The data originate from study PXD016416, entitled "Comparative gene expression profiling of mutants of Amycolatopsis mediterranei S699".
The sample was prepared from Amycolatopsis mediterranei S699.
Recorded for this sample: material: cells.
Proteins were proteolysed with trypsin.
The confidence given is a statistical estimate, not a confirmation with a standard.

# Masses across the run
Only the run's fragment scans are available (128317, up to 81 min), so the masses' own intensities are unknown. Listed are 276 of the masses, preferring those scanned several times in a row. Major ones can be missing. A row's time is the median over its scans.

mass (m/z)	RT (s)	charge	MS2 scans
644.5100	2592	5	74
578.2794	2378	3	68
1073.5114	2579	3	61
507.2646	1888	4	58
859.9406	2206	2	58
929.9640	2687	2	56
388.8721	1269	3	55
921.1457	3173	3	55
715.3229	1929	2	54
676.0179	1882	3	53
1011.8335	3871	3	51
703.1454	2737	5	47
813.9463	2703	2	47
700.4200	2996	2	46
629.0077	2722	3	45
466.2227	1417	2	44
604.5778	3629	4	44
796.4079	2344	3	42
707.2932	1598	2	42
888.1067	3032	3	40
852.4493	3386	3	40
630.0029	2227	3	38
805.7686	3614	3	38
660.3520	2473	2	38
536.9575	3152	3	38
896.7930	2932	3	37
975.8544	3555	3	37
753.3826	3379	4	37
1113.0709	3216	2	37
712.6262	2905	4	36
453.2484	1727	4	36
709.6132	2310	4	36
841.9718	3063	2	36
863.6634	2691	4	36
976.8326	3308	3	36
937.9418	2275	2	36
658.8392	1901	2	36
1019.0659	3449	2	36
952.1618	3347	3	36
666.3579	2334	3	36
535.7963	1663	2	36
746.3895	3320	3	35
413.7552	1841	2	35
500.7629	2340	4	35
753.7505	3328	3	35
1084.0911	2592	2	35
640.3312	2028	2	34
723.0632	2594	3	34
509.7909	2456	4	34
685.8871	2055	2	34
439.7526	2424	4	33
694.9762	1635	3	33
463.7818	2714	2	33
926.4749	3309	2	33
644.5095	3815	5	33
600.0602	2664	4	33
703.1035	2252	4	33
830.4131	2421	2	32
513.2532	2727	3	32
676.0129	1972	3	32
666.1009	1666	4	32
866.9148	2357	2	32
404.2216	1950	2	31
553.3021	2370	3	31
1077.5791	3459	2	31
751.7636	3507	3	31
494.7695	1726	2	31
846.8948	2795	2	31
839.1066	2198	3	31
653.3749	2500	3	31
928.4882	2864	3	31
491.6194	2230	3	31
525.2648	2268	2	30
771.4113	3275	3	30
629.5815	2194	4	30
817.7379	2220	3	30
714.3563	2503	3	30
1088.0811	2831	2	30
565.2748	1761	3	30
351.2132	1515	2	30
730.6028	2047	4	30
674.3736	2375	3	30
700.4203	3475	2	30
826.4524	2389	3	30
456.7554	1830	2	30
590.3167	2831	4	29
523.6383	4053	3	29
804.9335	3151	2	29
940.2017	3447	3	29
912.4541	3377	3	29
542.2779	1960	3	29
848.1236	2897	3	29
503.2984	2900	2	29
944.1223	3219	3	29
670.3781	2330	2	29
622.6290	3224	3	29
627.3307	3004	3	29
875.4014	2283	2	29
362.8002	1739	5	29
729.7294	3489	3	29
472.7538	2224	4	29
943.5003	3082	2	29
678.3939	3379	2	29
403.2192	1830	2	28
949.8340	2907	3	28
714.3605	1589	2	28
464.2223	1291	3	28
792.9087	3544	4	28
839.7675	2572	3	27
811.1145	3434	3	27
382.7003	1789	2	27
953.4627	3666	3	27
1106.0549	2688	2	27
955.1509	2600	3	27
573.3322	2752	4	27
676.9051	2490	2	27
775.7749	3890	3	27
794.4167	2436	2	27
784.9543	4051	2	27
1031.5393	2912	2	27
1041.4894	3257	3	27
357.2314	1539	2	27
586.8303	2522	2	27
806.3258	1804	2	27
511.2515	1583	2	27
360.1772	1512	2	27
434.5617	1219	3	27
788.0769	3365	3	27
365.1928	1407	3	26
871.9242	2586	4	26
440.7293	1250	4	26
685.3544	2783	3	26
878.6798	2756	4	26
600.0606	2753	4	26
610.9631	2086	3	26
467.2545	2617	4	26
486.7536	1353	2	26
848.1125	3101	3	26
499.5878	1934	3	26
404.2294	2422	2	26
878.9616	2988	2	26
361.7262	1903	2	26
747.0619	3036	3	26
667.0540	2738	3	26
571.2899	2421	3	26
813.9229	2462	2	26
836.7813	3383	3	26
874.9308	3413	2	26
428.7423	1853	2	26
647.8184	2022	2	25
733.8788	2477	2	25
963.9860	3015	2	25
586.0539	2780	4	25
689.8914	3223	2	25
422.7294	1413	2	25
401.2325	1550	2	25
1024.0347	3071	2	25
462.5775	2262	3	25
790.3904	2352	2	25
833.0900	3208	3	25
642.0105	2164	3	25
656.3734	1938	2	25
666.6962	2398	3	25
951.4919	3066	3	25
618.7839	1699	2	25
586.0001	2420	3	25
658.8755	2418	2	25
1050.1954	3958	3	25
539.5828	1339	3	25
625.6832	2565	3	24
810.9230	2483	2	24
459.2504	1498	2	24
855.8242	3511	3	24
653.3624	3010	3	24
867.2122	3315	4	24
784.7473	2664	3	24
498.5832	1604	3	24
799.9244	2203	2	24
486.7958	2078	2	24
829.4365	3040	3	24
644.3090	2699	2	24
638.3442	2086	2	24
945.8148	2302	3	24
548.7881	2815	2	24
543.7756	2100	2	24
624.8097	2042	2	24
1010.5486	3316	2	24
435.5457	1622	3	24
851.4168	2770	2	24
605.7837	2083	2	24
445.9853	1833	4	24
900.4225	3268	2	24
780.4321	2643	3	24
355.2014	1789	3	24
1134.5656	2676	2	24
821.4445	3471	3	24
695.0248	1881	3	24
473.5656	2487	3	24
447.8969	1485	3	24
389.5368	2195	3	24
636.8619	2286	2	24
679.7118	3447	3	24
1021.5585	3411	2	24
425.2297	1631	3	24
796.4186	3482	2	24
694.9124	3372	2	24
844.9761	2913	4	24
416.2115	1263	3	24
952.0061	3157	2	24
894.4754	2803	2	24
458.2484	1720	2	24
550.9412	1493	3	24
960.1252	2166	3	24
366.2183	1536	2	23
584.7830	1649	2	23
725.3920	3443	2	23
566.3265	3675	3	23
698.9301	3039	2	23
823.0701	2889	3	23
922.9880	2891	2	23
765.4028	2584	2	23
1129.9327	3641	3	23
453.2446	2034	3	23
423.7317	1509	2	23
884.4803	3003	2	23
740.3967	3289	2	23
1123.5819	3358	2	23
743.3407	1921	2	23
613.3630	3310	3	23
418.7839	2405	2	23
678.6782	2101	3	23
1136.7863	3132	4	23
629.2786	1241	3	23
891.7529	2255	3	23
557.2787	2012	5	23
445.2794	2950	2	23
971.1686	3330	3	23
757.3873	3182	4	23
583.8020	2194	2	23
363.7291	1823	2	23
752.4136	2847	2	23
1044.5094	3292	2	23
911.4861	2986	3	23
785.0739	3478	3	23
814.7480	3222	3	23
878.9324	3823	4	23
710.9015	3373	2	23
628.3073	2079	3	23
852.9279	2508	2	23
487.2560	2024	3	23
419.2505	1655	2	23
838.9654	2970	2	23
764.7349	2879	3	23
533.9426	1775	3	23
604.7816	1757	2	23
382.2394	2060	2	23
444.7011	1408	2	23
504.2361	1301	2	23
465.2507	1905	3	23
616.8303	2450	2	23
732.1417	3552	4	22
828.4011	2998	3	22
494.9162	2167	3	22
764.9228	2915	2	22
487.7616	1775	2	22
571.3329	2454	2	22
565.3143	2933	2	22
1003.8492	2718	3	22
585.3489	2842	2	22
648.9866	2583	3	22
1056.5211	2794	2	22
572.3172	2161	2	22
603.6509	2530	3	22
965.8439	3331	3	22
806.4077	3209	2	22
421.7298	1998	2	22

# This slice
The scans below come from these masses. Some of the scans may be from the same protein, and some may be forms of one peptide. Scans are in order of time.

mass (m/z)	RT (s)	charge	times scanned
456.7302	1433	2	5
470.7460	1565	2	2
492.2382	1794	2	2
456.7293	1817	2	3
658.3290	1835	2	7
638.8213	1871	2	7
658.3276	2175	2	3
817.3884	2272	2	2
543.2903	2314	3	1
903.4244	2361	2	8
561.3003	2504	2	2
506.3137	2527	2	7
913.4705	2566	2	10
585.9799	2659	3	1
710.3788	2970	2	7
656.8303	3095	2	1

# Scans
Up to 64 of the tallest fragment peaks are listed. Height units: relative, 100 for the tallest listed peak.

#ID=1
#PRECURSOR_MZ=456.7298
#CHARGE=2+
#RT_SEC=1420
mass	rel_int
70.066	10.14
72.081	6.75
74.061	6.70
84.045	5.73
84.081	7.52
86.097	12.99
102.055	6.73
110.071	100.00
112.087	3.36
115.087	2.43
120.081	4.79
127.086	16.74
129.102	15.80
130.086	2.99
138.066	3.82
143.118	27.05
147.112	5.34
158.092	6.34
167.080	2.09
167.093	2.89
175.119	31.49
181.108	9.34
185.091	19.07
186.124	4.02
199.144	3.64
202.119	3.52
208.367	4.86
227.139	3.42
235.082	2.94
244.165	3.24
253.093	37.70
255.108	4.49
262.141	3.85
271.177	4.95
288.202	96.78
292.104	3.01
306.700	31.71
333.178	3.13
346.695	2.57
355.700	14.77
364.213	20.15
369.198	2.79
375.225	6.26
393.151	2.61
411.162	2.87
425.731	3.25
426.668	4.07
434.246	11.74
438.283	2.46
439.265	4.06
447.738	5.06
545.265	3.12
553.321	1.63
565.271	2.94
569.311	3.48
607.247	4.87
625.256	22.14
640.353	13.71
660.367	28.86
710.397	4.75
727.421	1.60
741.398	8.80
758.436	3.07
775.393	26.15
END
Proposed peptide: HDGTVDLR (very high, 99%)
Matched peaks:
immonium V	72.081
immonium T	74.061
immonium L/I	86.097
immonium H	110.071
immonium R-17	112.087
y1-17	158.092
y1	175.119
b2-18	235.082
b2	253.093
y2-17	271.177
y2	288.202
b3-18	292.104
b4-18	393.151
b4	411.162
b6-18	607.247
b6	625.256
y6	660.367
y7	775.393

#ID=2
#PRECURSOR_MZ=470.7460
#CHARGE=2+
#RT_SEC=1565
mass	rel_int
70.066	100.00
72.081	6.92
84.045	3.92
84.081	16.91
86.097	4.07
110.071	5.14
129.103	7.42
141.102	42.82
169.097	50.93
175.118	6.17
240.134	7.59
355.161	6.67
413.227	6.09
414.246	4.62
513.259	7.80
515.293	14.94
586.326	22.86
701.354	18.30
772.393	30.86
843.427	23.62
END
Proposed peptide: PAADATAPAR (very high, 99%)
Matched peaks:
immonium P	70.066
a2	141.102
b2	169.097
y1	175.118
b3	240.134
b4	355.161
y4	414.246
y5	515.293
y6	586.326
y7	701.354
y8	772.393
y9	843.427

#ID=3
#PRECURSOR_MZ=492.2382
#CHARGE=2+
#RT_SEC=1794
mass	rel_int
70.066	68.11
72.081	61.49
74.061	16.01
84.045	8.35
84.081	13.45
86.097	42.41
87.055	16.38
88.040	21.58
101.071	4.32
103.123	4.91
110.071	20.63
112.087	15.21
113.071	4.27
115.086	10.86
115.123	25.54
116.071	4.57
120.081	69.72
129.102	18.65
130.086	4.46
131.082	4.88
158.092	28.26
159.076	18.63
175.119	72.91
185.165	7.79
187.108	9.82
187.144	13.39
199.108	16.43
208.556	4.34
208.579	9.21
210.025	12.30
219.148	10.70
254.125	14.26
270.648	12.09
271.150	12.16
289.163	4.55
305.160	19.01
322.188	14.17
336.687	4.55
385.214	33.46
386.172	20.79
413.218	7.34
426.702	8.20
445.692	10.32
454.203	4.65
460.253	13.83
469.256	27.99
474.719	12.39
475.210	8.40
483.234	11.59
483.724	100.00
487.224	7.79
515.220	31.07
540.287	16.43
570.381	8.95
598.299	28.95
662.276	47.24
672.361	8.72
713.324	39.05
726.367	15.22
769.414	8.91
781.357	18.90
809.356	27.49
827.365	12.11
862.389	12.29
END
Proposed peptide: NRDEFFR (very high, 99%)
Matched peaks:
immonium E-18	84.045
a1	87.055
immonium D	88.040
immonium R-17	112.087
immonium F	120.081
y1-17	158.092
y1	175.119
b2-17	254.125
b2	271.150
y2-17	305.160
y2	322.188
b3	386.172
y6-17^2	426.702
y3	469.256
p-18^2	483.234
p-17^2	483.724
a4	487.224
b4	515.220
y4	598.299
y5	713.324
a6	781.357
b6	809.356

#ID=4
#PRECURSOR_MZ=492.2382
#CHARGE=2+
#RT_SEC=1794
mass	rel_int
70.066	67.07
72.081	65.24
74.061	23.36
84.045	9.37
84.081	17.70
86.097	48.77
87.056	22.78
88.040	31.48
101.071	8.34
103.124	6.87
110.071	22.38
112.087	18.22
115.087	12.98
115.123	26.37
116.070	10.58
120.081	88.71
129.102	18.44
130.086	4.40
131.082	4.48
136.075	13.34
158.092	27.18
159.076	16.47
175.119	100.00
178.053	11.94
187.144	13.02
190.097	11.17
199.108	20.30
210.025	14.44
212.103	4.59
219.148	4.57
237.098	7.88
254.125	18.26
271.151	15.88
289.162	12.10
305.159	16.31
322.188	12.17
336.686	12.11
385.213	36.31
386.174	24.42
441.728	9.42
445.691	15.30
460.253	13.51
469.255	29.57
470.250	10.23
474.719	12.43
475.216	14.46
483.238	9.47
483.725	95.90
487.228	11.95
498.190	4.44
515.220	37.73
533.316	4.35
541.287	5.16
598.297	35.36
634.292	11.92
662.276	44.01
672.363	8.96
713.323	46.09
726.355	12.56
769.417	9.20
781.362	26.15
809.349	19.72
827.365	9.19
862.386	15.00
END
The same precursor as scan 3 and at about the same time. Shared peaks include scan 3's b3, b4, b6, y1, y2, y3, y4 and y5.
Proposed peptide: NRDEFFR (very high, 99%)
Matched peaks:
immonium E-18	84.045
a1	87.056
immonium D	88.040
immonium R-17	112.087
immonium F	120.081
y1-17	158.092
y1	175.119
b2-17	254.125
b2	271.151
y2-17	305.159
y2	322.188
b3	386.174
y3	469.255
p-17^2	483.725
a4	487.228
b4-17	498.190
b4	515.220
y4	598.297
y5	713.323
a6	781.362
b6	809.349

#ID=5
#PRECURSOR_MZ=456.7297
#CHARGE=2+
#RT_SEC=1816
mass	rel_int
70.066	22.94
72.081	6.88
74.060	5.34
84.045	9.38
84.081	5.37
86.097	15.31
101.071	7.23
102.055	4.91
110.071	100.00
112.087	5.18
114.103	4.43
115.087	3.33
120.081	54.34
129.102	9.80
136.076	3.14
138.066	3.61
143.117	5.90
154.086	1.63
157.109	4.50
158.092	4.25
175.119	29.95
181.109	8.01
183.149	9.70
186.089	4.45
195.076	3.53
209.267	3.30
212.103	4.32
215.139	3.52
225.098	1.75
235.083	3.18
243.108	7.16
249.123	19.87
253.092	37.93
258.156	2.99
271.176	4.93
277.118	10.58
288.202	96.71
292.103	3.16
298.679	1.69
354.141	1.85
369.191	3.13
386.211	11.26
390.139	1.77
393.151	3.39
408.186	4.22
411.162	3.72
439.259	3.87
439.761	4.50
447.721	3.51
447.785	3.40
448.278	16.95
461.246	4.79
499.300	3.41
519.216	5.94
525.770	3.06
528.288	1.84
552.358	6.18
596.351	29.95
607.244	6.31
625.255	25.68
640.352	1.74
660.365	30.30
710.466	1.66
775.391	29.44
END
Same precursor as scan 1, but 7 min later. The peaks in common include that scan's b2, b4, b6, y1, y2, y6 and y7.
Proposed peptide: HDGTVDLR (very high, 99%)
Matched peaks:
immonium V	72.081
immonium T	74.060
immonium L/I	86.097
immonium H	110.071
immonium R-17	112.087
y1-18	157.109
y1-17	158.092
y1	175.119
a2	225.098
b2-18	235.083
b2	253.092
y2-17	271.176
y2	288.202
b3-18	292.103
b4-18	393.151
b4	411.162
p-18^2	447.721
b6-18	607.244
b6	625.255
y6	660.365
y7	775.391

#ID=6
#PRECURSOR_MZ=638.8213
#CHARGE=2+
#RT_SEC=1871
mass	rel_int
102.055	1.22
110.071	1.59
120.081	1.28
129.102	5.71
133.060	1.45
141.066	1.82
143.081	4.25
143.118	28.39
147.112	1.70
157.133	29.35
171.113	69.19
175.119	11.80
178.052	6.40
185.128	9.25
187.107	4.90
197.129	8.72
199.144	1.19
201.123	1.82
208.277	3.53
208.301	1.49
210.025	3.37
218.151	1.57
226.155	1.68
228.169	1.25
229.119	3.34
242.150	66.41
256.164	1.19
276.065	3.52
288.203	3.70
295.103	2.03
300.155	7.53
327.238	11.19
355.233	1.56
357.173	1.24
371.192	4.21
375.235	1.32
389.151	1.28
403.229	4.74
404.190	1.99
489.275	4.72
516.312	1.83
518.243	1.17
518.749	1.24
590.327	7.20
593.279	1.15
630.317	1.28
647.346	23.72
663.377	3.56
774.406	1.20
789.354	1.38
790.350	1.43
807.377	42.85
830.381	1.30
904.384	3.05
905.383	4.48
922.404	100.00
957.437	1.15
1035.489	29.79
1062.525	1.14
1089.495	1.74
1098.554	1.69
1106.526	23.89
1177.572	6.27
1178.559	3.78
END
Proposed peptide: VAAIDC[Carbamidomethyl]GTNSIR (very high, 99%)
Matched peaks:
internal AA	143.081
a2	143.118
internal AI-28	157.133
b2	171.113
y1	175.119
internal AI	185.128
internal SI	201.123
internal ID	229.119
b3	242.150
internal AAI	256.164
internal DC[Carbamidomethyl]	276.065
y2	288.203
internal AID	300.155
a4	327.238
b4	355.233
internal AAID	371.192
y3	375.235
internal IDC[Carbamidomethyl]	389.151
y7^2	404.190
y4	489.275
y9^2	518.243
y9^2 isotope	518.749
y5	590.327
y6	647.346
y7-17	790.350
y7	807.377
y8-17	905.383
y8	922.404
y9	1035.489
y10-17	1089.495
y10	1106.526
y11	1177.572

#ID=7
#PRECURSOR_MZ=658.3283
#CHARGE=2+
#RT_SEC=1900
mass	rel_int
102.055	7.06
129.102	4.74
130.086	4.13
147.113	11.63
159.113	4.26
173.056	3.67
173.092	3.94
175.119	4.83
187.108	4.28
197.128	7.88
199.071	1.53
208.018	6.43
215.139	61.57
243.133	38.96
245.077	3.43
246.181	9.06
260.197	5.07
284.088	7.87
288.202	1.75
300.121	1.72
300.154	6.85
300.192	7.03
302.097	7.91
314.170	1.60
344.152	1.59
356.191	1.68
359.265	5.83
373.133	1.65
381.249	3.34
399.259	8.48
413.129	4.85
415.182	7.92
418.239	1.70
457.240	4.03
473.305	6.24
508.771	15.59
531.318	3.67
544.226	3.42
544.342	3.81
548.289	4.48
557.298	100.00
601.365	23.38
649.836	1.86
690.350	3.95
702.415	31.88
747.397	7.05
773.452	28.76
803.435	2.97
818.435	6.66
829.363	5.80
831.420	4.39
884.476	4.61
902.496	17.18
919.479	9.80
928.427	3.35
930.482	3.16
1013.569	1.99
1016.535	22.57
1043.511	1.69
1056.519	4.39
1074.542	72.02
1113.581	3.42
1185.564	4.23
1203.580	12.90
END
Proposed peptide: SDPPTASEIATAR (very high, 99%)
Matched peaks:
immonium E	102.055
y1	175.119
b3	300.121
internal EIA	314.170
y4	418.239
y10^2	508.771
y5	531.318
y11-18^2	548.289
y11^2	557.298
y7	747.397
y8	818.435
y9	919.479
y10	1016.535
y11	1113.581
Probably co-isolated: LEGDEATGANIVK/2 at m/z 658.84, with y1 147.113, b2 243.133, y2 246.181, b3 300.154, y3 359.265, b4 415.182, y4 473.305, b5 544.226, y5 544.342, y6 601.365, y7 702.415, y8 773.452, y9 902.496, y11 1074.542, y12 1203.580

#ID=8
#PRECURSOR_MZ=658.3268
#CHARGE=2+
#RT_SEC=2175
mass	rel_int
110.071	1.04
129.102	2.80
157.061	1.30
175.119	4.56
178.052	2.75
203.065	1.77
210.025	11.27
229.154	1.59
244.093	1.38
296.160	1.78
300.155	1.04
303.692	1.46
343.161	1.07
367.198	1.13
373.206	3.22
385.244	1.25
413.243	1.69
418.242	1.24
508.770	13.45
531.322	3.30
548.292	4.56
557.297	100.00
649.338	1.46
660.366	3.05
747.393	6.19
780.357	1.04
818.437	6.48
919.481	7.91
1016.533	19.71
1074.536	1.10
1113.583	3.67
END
Same precursor as scan 7, but 5 min later. Recurring here: scan 7's y5, y7, y8, y9, y10, y10^2, y11 and y11^2.
Proposed peptide: SDPPTASEIATAR (very high, 99%)
Matched peaks:
y1	175.119
b2	203.065
internal PPT	296.160
internal PPTA	367.198
y4	418.242
y10^2	508.770
y5	531.322
y11-18^2	548.292
y11^2	557.297
y6	660.366
y7	747.393
y8	818.437
y9	919.481
y10	1016.533
y11	1113.583

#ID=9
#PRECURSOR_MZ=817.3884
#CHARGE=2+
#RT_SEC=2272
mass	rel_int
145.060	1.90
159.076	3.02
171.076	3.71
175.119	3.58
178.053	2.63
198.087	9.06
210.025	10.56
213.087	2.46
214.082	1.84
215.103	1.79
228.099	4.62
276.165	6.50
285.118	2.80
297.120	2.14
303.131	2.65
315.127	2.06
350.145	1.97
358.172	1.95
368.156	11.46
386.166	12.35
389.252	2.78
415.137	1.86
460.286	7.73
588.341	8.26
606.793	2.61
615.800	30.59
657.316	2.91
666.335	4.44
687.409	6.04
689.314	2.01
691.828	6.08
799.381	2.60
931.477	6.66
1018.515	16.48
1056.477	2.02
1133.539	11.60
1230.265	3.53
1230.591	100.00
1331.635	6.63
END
Proposed peptide: ASGSTPDSDEVQAITR (very high, 99%)
Matched peaks:
internal SG	145.060
b2	159.076
y1	175.119
b3-18	198.087
internal PD	213.087
y2	276.165
b4-18	285.118
b4	303.131
b5-18	386.166
y3	389.252
y4	460.286
y5	588.341
y11-18^2	606.793
y11^2	615.800
y12-18^2	657.316
y12^2	666.335
y6	687.409
y8	931.477
y9	1018.515
y10	1133.539
y11	1230.591
y12	1331.635

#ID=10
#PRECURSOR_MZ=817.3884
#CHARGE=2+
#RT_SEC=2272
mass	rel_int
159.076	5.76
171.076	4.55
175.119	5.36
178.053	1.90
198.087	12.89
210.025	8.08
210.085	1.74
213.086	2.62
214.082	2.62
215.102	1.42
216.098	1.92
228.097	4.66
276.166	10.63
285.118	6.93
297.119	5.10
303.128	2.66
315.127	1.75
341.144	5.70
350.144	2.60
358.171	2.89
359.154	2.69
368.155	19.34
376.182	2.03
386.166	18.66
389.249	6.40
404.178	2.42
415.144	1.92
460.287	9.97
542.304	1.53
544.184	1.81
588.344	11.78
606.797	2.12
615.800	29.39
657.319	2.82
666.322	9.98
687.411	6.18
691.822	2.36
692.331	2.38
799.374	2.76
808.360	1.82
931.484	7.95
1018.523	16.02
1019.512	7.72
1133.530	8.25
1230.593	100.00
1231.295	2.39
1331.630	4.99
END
Same precursor as scan 9 and at about the same time. The peaks in common include scan 9's y6, y8, y9, y10, y11, y11^2, y12 and y12^2.
Proposed peptide: ASGSTPDSDEVQAITR (very high, 99%)
Matched peaks:
b2	159.076
y1	175.119
b3-18	198.087
internal PD	213.086
b3	216.098
y2	276.166
b4-18	285.118
b4	303.128
a5	376.182
b5-18	386.166
y3	389.249
b5	404.178
internal PDSD	415.144
y4	460.287
internal PDSDE	544.184
y5	588.344
y11-18^2	606.797
y11^2	615.800
y12-18^2	657.319
y12^2	666.322
y6	687.411
y8	931.484
y9	1018.523
y10	1133.530
y11	1230.593
y12	1331.630

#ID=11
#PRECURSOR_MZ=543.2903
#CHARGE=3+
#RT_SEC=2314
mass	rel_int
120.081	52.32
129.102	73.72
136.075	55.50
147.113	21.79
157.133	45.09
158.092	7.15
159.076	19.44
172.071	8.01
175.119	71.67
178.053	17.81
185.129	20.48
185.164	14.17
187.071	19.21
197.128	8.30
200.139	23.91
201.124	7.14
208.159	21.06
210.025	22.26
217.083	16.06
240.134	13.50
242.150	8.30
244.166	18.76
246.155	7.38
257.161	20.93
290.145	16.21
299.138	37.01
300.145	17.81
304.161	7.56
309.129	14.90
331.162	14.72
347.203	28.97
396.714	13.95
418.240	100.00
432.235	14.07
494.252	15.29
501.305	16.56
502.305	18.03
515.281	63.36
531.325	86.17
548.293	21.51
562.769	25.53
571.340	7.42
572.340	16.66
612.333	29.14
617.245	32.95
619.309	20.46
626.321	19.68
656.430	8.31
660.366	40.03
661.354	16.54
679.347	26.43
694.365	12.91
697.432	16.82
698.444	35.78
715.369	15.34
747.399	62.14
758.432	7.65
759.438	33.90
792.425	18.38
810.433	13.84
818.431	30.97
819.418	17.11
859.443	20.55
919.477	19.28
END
Compared with scan 7, the neutral mass is about 312.21 Da heavier. Shared peaks include scan 7's y1, y4, y5, y7, y8 and y9. Shifted by that mass: that scan's b3 to 612.333 (b6 here).
Proposed peptide: ALKSDPPTASEIATAR (high, 90%)
Matched peaks:
a2	157.133
y1-17	158.092
internal AS	159.076
y1	175.119
b2	185.129
internal SE	217.083
y2	246.155
y5-18^2	257.161
internal KSD	331.162
y3	347.203
b8-18^2	396.714
y4	418.240
b9-18^2	432.235
b5	515.281
y5	531.325
y11-18^2	548.293
b6	612.333
y6	660.366
y7	747.399
b8-18	792.425
b8	810.433
y8	818.431
y9	919.477

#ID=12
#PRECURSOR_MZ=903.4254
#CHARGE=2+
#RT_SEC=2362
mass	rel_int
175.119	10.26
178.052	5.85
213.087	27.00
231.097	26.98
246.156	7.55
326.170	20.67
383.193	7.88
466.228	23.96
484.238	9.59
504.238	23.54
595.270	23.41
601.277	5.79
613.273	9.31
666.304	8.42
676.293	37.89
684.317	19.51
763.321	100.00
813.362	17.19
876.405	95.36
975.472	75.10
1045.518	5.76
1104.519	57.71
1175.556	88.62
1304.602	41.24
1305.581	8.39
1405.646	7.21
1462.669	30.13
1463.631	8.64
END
Proposed peptide: ETLGTEAEVISGDEEAR (very high, 99%)
Matched peaks:
y1	175.119
b2-18	213.087
b2	231.097
y2	246.156
b3-18	326.170
b4-18	383.193
b5-18	484.238
y4	504.238
y6	676.293
b7-18	684.317
y7	763.321
b8-18	813.362
y8	876.405
y9	975.472
y10	1104.519
y11	1175.556
y12	1304.602
y13	1405.646
y14	1462.669

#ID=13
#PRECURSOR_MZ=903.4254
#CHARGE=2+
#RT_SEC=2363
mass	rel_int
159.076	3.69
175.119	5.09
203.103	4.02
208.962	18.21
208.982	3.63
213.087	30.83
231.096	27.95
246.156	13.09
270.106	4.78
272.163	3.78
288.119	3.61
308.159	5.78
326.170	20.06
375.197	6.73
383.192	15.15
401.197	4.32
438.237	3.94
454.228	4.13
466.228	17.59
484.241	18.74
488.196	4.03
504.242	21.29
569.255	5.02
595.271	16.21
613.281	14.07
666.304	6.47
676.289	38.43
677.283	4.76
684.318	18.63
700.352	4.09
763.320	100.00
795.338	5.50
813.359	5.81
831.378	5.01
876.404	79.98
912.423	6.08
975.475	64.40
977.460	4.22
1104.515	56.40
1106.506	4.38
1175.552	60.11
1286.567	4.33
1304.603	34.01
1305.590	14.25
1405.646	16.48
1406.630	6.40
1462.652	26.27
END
The same precursor as scan 12 and at about the same time. The peaks in common include scan 12's y7, y8, y9, y10, y11, y12, y13 and y14.
Proposed peptide: ETLGTEAEVISGDEEAR (very high, 99%)
Matched peaks:
internal GT	159.076
y1	175.119
a2	203.103
b2-18	213.087
b2	231.096
y2	246.156
internal GTE-18	270.106
internal GTE	288.119
b3-18	326.170
y3	375.197
b4-18	383.192
b4	401.197
b5-18	484.241
y4	504.242
b6-18	613.281
y6	676.289
b7-18	684.318
y7	763.320
b8-18	813.359
b8	831.378
y8	876.404
b9-18	912.423
y9	975.475
y10	1104.515
y11	1175.552
y12-18	1286.567
y12	1304.603
y13	1405.646
y14	1462.652

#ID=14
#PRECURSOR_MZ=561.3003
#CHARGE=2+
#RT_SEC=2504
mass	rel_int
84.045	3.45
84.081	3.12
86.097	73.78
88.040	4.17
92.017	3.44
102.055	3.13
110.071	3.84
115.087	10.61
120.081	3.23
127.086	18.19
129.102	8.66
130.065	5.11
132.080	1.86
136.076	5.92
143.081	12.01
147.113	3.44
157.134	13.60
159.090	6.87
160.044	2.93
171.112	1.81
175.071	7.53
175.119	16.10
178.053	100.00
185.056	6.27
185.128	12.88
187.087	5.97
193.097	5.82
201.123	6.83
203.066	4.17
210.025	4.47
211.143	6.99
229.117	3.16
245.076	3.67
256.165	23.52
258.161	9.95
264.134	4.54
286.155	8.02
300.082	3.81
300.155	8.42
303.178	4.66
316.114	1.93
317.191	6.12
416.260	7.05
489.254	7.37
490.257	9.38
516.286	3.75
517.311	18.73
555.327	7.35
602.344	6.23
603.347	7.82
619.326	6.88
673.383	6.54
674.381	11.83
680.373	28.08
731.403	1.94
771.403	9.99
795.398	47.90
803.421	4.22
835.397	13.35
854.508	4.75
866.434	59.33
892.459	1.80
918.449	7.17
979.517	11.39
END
Proposed peptide: AALADYTVAAR (very high, 99%)
Matched peaks:
immonium L/I	86.097
immonium D	88.040
a2	115.087
immonium Y	136.076
b2	143.081
internal AL-28	157.134
internal VA	171.112
y1	175.119
internal AL	185.128
internal TV	201.123
b3	256.165
internal LAD	300.155
y3	317.191
y4	416.260
y5	517.311
y6	680.373
y7	795.398
y8	866.434
y9	979.517

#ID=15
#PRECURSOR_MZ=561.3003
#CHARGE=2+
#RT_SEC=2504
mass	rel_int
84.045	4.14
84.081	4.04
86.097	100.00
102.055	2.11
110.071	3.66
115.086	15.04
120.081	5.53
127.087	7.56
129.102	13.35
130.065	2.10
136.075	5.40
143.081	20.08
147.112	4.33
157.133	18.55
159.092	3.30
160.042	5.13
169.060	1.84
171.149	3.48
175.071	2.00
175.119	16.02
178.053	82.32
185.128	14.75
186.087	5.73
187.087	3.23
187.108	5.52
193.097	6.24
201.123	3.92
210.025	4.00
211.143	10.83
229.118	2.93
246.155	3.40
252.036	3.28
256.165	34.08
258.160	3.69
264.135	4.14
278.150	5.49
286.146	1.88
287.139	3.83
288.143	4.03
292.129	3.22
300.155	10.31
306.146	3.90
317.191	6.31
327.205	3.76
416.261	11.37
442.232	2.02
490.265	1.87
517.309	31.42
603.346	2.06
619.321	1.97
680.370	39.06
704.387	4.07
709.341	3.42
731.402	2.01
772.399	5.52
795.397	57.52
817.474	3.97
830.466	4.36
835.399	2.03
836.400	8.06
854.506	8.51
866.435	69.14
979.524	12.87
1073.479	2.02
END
The same precursor as scan 14 and at about the same time. The peaks in common include scan 14's y1, y3, y4, y5, y6, y7, y8 and y9.
Proposed peptide: AALADYTVAAR (very high, 99%)
Matched peaks:
immonium L/I	86.097
a2	115.086
immonium Y	136.075
b2	143.081
internal AL-28	157.133
y1	175.119
internal AL	185.128
internal TV	201.123
y2	246.155
b3	256.165
internal LAD	300.155
y3	317.191
b4	327.205
y4	416.261
b5	442.232
y9^2	490.265
y5	517.309
y6	680.370
y7	795.397
y8	866.435
y9	979.524

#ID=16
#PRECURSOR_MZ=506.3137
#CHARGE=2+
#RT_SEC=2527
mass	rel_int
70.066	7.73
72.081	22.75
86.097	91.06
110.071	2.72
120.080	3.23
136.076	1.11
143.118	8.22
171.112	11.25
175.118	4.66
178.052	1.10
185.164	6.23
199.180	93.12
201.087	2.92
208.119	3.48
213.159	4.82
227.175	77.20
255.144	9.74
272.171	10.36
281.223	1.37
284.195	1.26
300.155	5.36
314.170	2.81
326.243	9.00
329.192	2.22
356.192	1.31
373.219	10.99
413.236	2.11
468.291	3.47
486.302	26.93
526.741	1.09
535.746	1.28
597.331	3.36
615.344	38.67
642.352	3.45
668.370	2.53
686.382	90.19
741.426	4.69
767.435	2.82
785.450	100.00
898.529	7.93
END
Proposed peptide: LLVAELTPR (very high, 99%)
Matched peaks:
immonium P	70.066
immonium V	72.081
immonium L/I	86.097
internal VA-28	143.118
internal VA	171.112
y1	175.118
internal LV-28	185.164
a2	199.180
internal AE	201.087
internal LV	213.159
b2	227.175
y2-17	255.144
y2	272.171
internal LVA	284.195
internal VAE	300.155
internal AEL	314.170
b3	326.243
y3-17	356.192
y3	373.219
internal LVAE	413.236
y4-18	468.291
y4	486.302
y5-18	597.331
y5	615.344
y6-18	668.370
y6	686.382
y7-18	767.435
y7	785.450
y8	898.529

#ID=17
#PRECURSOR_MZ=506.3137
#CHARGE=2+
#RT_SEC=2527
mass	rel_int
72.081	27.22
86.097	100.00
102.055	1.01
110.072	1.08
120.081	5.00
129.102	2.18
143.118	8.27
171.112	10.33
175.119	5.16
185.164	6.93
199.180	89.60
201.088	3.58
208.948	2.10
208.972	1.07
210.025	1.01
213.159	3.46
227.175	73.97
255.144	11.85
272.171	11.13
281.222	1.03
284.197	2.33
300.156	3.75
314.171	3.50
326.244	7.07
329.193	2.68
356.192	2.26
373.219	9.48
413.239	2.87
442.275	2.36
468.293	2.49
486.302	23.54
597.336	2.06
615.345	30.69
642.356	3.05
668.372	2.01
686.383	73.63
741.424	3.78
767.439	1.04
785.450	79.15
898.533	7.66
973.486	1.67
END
Same precursor as scan 16 and at about the same time. The peaks in common include scan 16's y1, y2, y3, y4, y5, y6, y7 and y8.
Proposed peptide: LLVAELTPR (very high, 99%)
Matched peaks:
immonium V	72.081
immonium L/I	86.097
immonium E	102.055
internal VA-28	143.118
internal VA	171.112
y1	175.119
internal LV-28	185.164
a2	199.180
internal AE	201.088
internal LV	213.159
b2	227.175
y2-17	255.144
y2	272.171
internal LVA	284.197
internal VAE	300.156
internal AEL	314.171
b3	326.244
y3-17	356.192
y3	373.219
internal LVAE	413.239
y4-18	468.293
y4	486.302
y5-18	597.336
y5	615.345
y6-18	668.372
y6	686.383
y7-18	767.439
y7	785.450
y8	898.533

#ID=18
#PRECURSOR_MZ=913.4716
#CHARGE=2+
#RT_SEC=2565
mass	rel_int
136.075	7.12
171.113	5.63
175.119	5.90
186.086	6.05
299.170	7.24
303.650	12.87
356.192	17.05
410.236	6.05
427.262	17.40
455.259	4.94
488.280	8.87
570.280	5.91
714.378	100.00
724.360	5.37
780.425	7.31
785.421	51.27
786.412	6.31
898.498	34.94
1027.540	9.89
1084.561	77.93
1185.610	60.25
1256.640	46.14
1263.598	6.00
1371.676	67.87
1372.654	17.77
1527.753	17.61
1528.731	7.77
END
Proposed peptide: LGQGVDATGELAPEALER (very high, 99%)
Matched peaks:
b2	171.113
y1	175.119
internal GQ	186.086
b3	299.170
b4	356.192
a5	427.262
b5	455.259
y4	488.280
y6	714.378
b8-18	724.360
y7	785.421
y8	898.498
y9	1027.540
y10	1084.561
y11	1185.610
y12	1256.640
y13	1371.676
y15	1527.753

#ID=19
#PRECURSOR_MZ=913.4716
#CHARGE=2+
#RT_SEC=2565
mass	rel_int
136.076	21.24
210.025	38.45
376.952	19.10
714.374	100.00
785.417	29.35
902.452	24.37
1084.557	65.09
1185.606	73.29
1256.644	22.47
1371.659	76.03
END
The same precursor as scan 18 and at about the same time. The peaks in common include scan 18's y6, y7, y10, y11, y12 and y13.
Proposed peptide: LGQGVDATGELAPEALER (high, 90%)
Matched peaks:
y6	714.374
y7	785.417
y10	1084.557
y11	1185.606
y12	1256.644
y13	1371.659

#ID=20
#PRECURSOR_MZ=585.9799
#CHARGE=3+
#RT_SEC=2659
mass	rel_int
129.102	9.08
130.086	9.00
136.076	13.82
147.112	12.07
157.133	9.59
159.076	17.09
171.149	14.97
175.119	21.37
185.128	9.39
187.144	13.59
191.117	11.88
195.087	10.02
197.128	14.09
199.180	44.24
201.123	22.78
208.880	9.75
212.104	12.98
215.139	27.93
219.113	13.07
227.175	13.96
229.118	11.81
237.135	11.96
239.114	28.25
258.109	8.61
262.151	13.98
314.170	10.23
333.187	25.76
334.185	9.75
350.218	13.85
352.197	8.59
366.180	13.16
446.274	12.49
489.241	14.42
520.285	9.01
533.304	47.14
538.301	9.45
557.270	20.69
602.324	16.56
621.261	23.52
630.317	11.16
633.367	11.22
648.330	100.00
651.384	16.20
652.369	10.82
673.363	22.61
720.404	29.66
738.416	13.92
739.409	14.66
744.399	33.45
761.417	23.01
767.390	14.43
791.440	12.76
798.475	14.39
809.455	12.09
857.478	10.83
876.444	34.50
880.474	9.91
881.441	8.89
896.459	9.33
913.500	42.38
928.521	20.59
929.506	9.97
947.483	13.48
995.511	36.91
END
Proposed peptide: VHLSTLSAADIDSLASR (very high, 99%)
Matched peaks:
internal LA-28	157.133
internal SA	159.076
y1	175.119
internal LA	185.128
internal TL-28	187.144
internal TL-18	197.128
internal LS	201.123
internal TL	215.139
internal DI	229.118
b2	237.135
internal AAD	258.109
y2	262.151
y3	333.187
b3	350.218
y4	446.274
b5-18	520.285
y5	533.304
b5	538.301
y6-18	630.317
b6-18	633.367
y6	648.330
b6	651.384
b7-18	720.404
b7	738.416
y7-17	744.399
y7	761.417
b8-18	791.440
b8	809.455
y8	876.444
y9	947.483
b10	995.511

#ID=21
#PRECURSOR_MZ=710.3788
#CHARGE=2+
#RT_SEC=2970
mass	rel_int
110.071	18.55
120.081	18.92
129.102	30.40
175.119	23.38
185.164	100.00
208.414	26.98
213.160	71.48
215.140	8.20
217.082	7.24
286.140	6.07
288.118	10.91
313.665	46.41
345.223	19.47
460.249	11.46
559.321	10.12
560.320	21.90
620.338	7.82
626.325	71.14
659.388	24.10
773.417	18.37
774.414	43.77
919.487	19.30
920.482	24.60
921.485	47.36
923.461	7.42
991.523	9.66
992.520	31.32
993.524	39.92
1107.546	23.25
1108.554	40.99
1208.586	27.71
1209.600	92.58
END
Proposed peptide: VLTDAFDVVDVAR (very high, 99%)
Matched peaks:
immonium F	120.081
y1	175.119
a2	185.164
b2	213.160
internal DVA	286.140
internal TDA	288.118
y3	345.223
y4	460.249
y5	559.321
y7	773.417
y8	920.482
y9	991.523

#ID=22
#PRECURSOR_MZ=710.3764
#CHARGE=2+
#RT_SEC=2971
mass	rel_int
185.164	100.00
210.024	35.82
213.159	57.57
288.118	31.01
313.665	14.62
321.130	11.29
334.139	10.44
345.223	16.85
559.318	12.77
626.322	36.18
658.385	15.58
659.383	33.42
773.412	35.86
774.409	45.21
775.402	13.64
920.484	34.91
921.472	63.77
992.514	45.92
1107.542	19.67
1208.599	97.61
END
Same precursor as scan 21 and at about the same time. Recurring here: scan 21's b2, y3, y5, y7 and y8.
Proposed peptide: VLTDAFDVVDVAR (very high, 99%)
Matched peaks:
a2	185.164
b2	213.159
internal TDA	288.118
internal DAF	334.139
y3	345.223
y5	559.318
y6	658.385
y7	773.412
y8	920.484

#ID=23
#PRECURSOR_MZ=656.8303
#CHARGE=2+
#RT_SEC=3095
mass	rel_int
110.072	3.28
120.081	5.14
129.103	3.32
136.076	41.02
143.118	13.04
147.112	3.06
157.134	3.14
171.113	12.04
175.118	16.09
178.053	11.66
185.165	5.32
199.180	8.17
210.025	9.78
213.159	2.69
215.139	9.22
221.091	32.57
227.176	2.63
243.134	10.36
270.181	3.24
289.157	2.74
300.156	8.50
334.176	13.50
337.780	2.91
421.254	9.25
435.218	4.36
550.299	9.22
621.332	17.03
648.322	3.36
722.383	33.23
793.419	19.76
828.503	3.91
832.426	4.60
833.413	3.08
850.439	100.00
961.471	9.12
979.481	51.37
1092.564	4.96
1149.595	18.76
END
Proposed peptide: YGLEGATAEFVR (very high, 99%)
Matched peaks:
immonium F	120.081
immonium Y	136.076
internal GL-28	143.118
internal GL	171.113
y1	175.118
internal LE-28	215.139
b2	221.091
internal LE	243.134
internal GLE	300.156
b3	334.176
y3	421.254
y4	550.299
y5	621.332
p-17^2	648.322
y6	722.383
y7	793.419
y8-18	832.426
y8-17	833.413
y8	850.439
y9-18	961.471
y9	979.481
y10	1092.564
y11	1149.595

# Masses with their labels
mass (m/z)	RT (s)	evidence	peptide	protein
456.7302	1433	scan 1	HDGTVDLR	Ppx/GppA family phosphatase (A0A9R0P638)
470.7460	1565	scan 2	PAADATAPAR	Uncharacterized protein (A0A9R0NUM0)
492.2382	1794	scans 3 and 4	NRDEFFR	Ppx/GppA family phosphatase (A0A9R0P638)
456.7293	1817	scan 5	HDGTVDLR	Ppx/GppA family phosphatase (A0A9R0P638)
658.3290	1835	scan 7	SDPPTASEIATAR	Ppx/GppA family phosphatase (A0A9R0P638)
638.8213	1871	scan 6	VAAIDC[Carbamidomethyl]GTNSIR	Ppx/GppA family phosphatase (A0A9R0P638)
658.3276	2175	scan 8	SDPPTASEIATAR	Ppx/GppA family phosphatase (A0A9R0P638)
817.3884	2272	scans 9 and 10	ASGSTPDSDEVQAITR	MerR family transcriptional regulator (A0A9R0UFB8)
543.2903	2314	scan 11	ALKSDPPTASEIATAR	Ppx/GppA family phosphatase (A0A9R0P638)
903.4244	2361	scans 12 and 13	ETLGTEAEVISGDEEAR	Ppx/GppA family phosphatase (A0A9R0P638)
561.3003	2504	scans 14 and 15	AALADYTVAAR	Ppx/GppA family phosphatase (A0A9R0P638)
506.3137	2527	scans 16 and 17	LLVAELTPR	Ppx/GppA family phosphatase (A0A9R0P638)
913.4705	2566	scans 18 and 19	LGQGVDATGELAPEALER	Ppx/GppA family phosphatase (A0A9R0P638)
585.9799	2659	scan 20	VHLSTLSAADIDSLASR	Ppx/GppA family phosphatase (A0A9R0P638)
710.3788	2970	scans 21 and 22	VLTDAFDVVDVAR	Ppx/GppA family phosphatase (A0A9R0P638)
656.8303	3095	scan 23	YGLEGATAEFVR	MerR family transcriptional regulator (A0A9R0UFB8)

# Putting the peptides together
- Scans 1, 3, 4, 5, 6, 7, 8, 11, 12, 13, 14, 15, 16, 17, 18, 19, 20, 21 and 22: 11 peptides of Ppx/GppA family phosphatase (RAM_42090, A0A9R0P638). These scans cover residues 4-32, 43-60, 63-73, 93-99, 103-119, 177-192, 198-210 and 239-255 of its 317 residues.
- Scans 9, 10 and 23: 2 peptides of MerR family transcriptional regulator (RAM_47370, A0A9R0UFB8). These scans cover residues 174-189 and 220-231 of its 244 residues.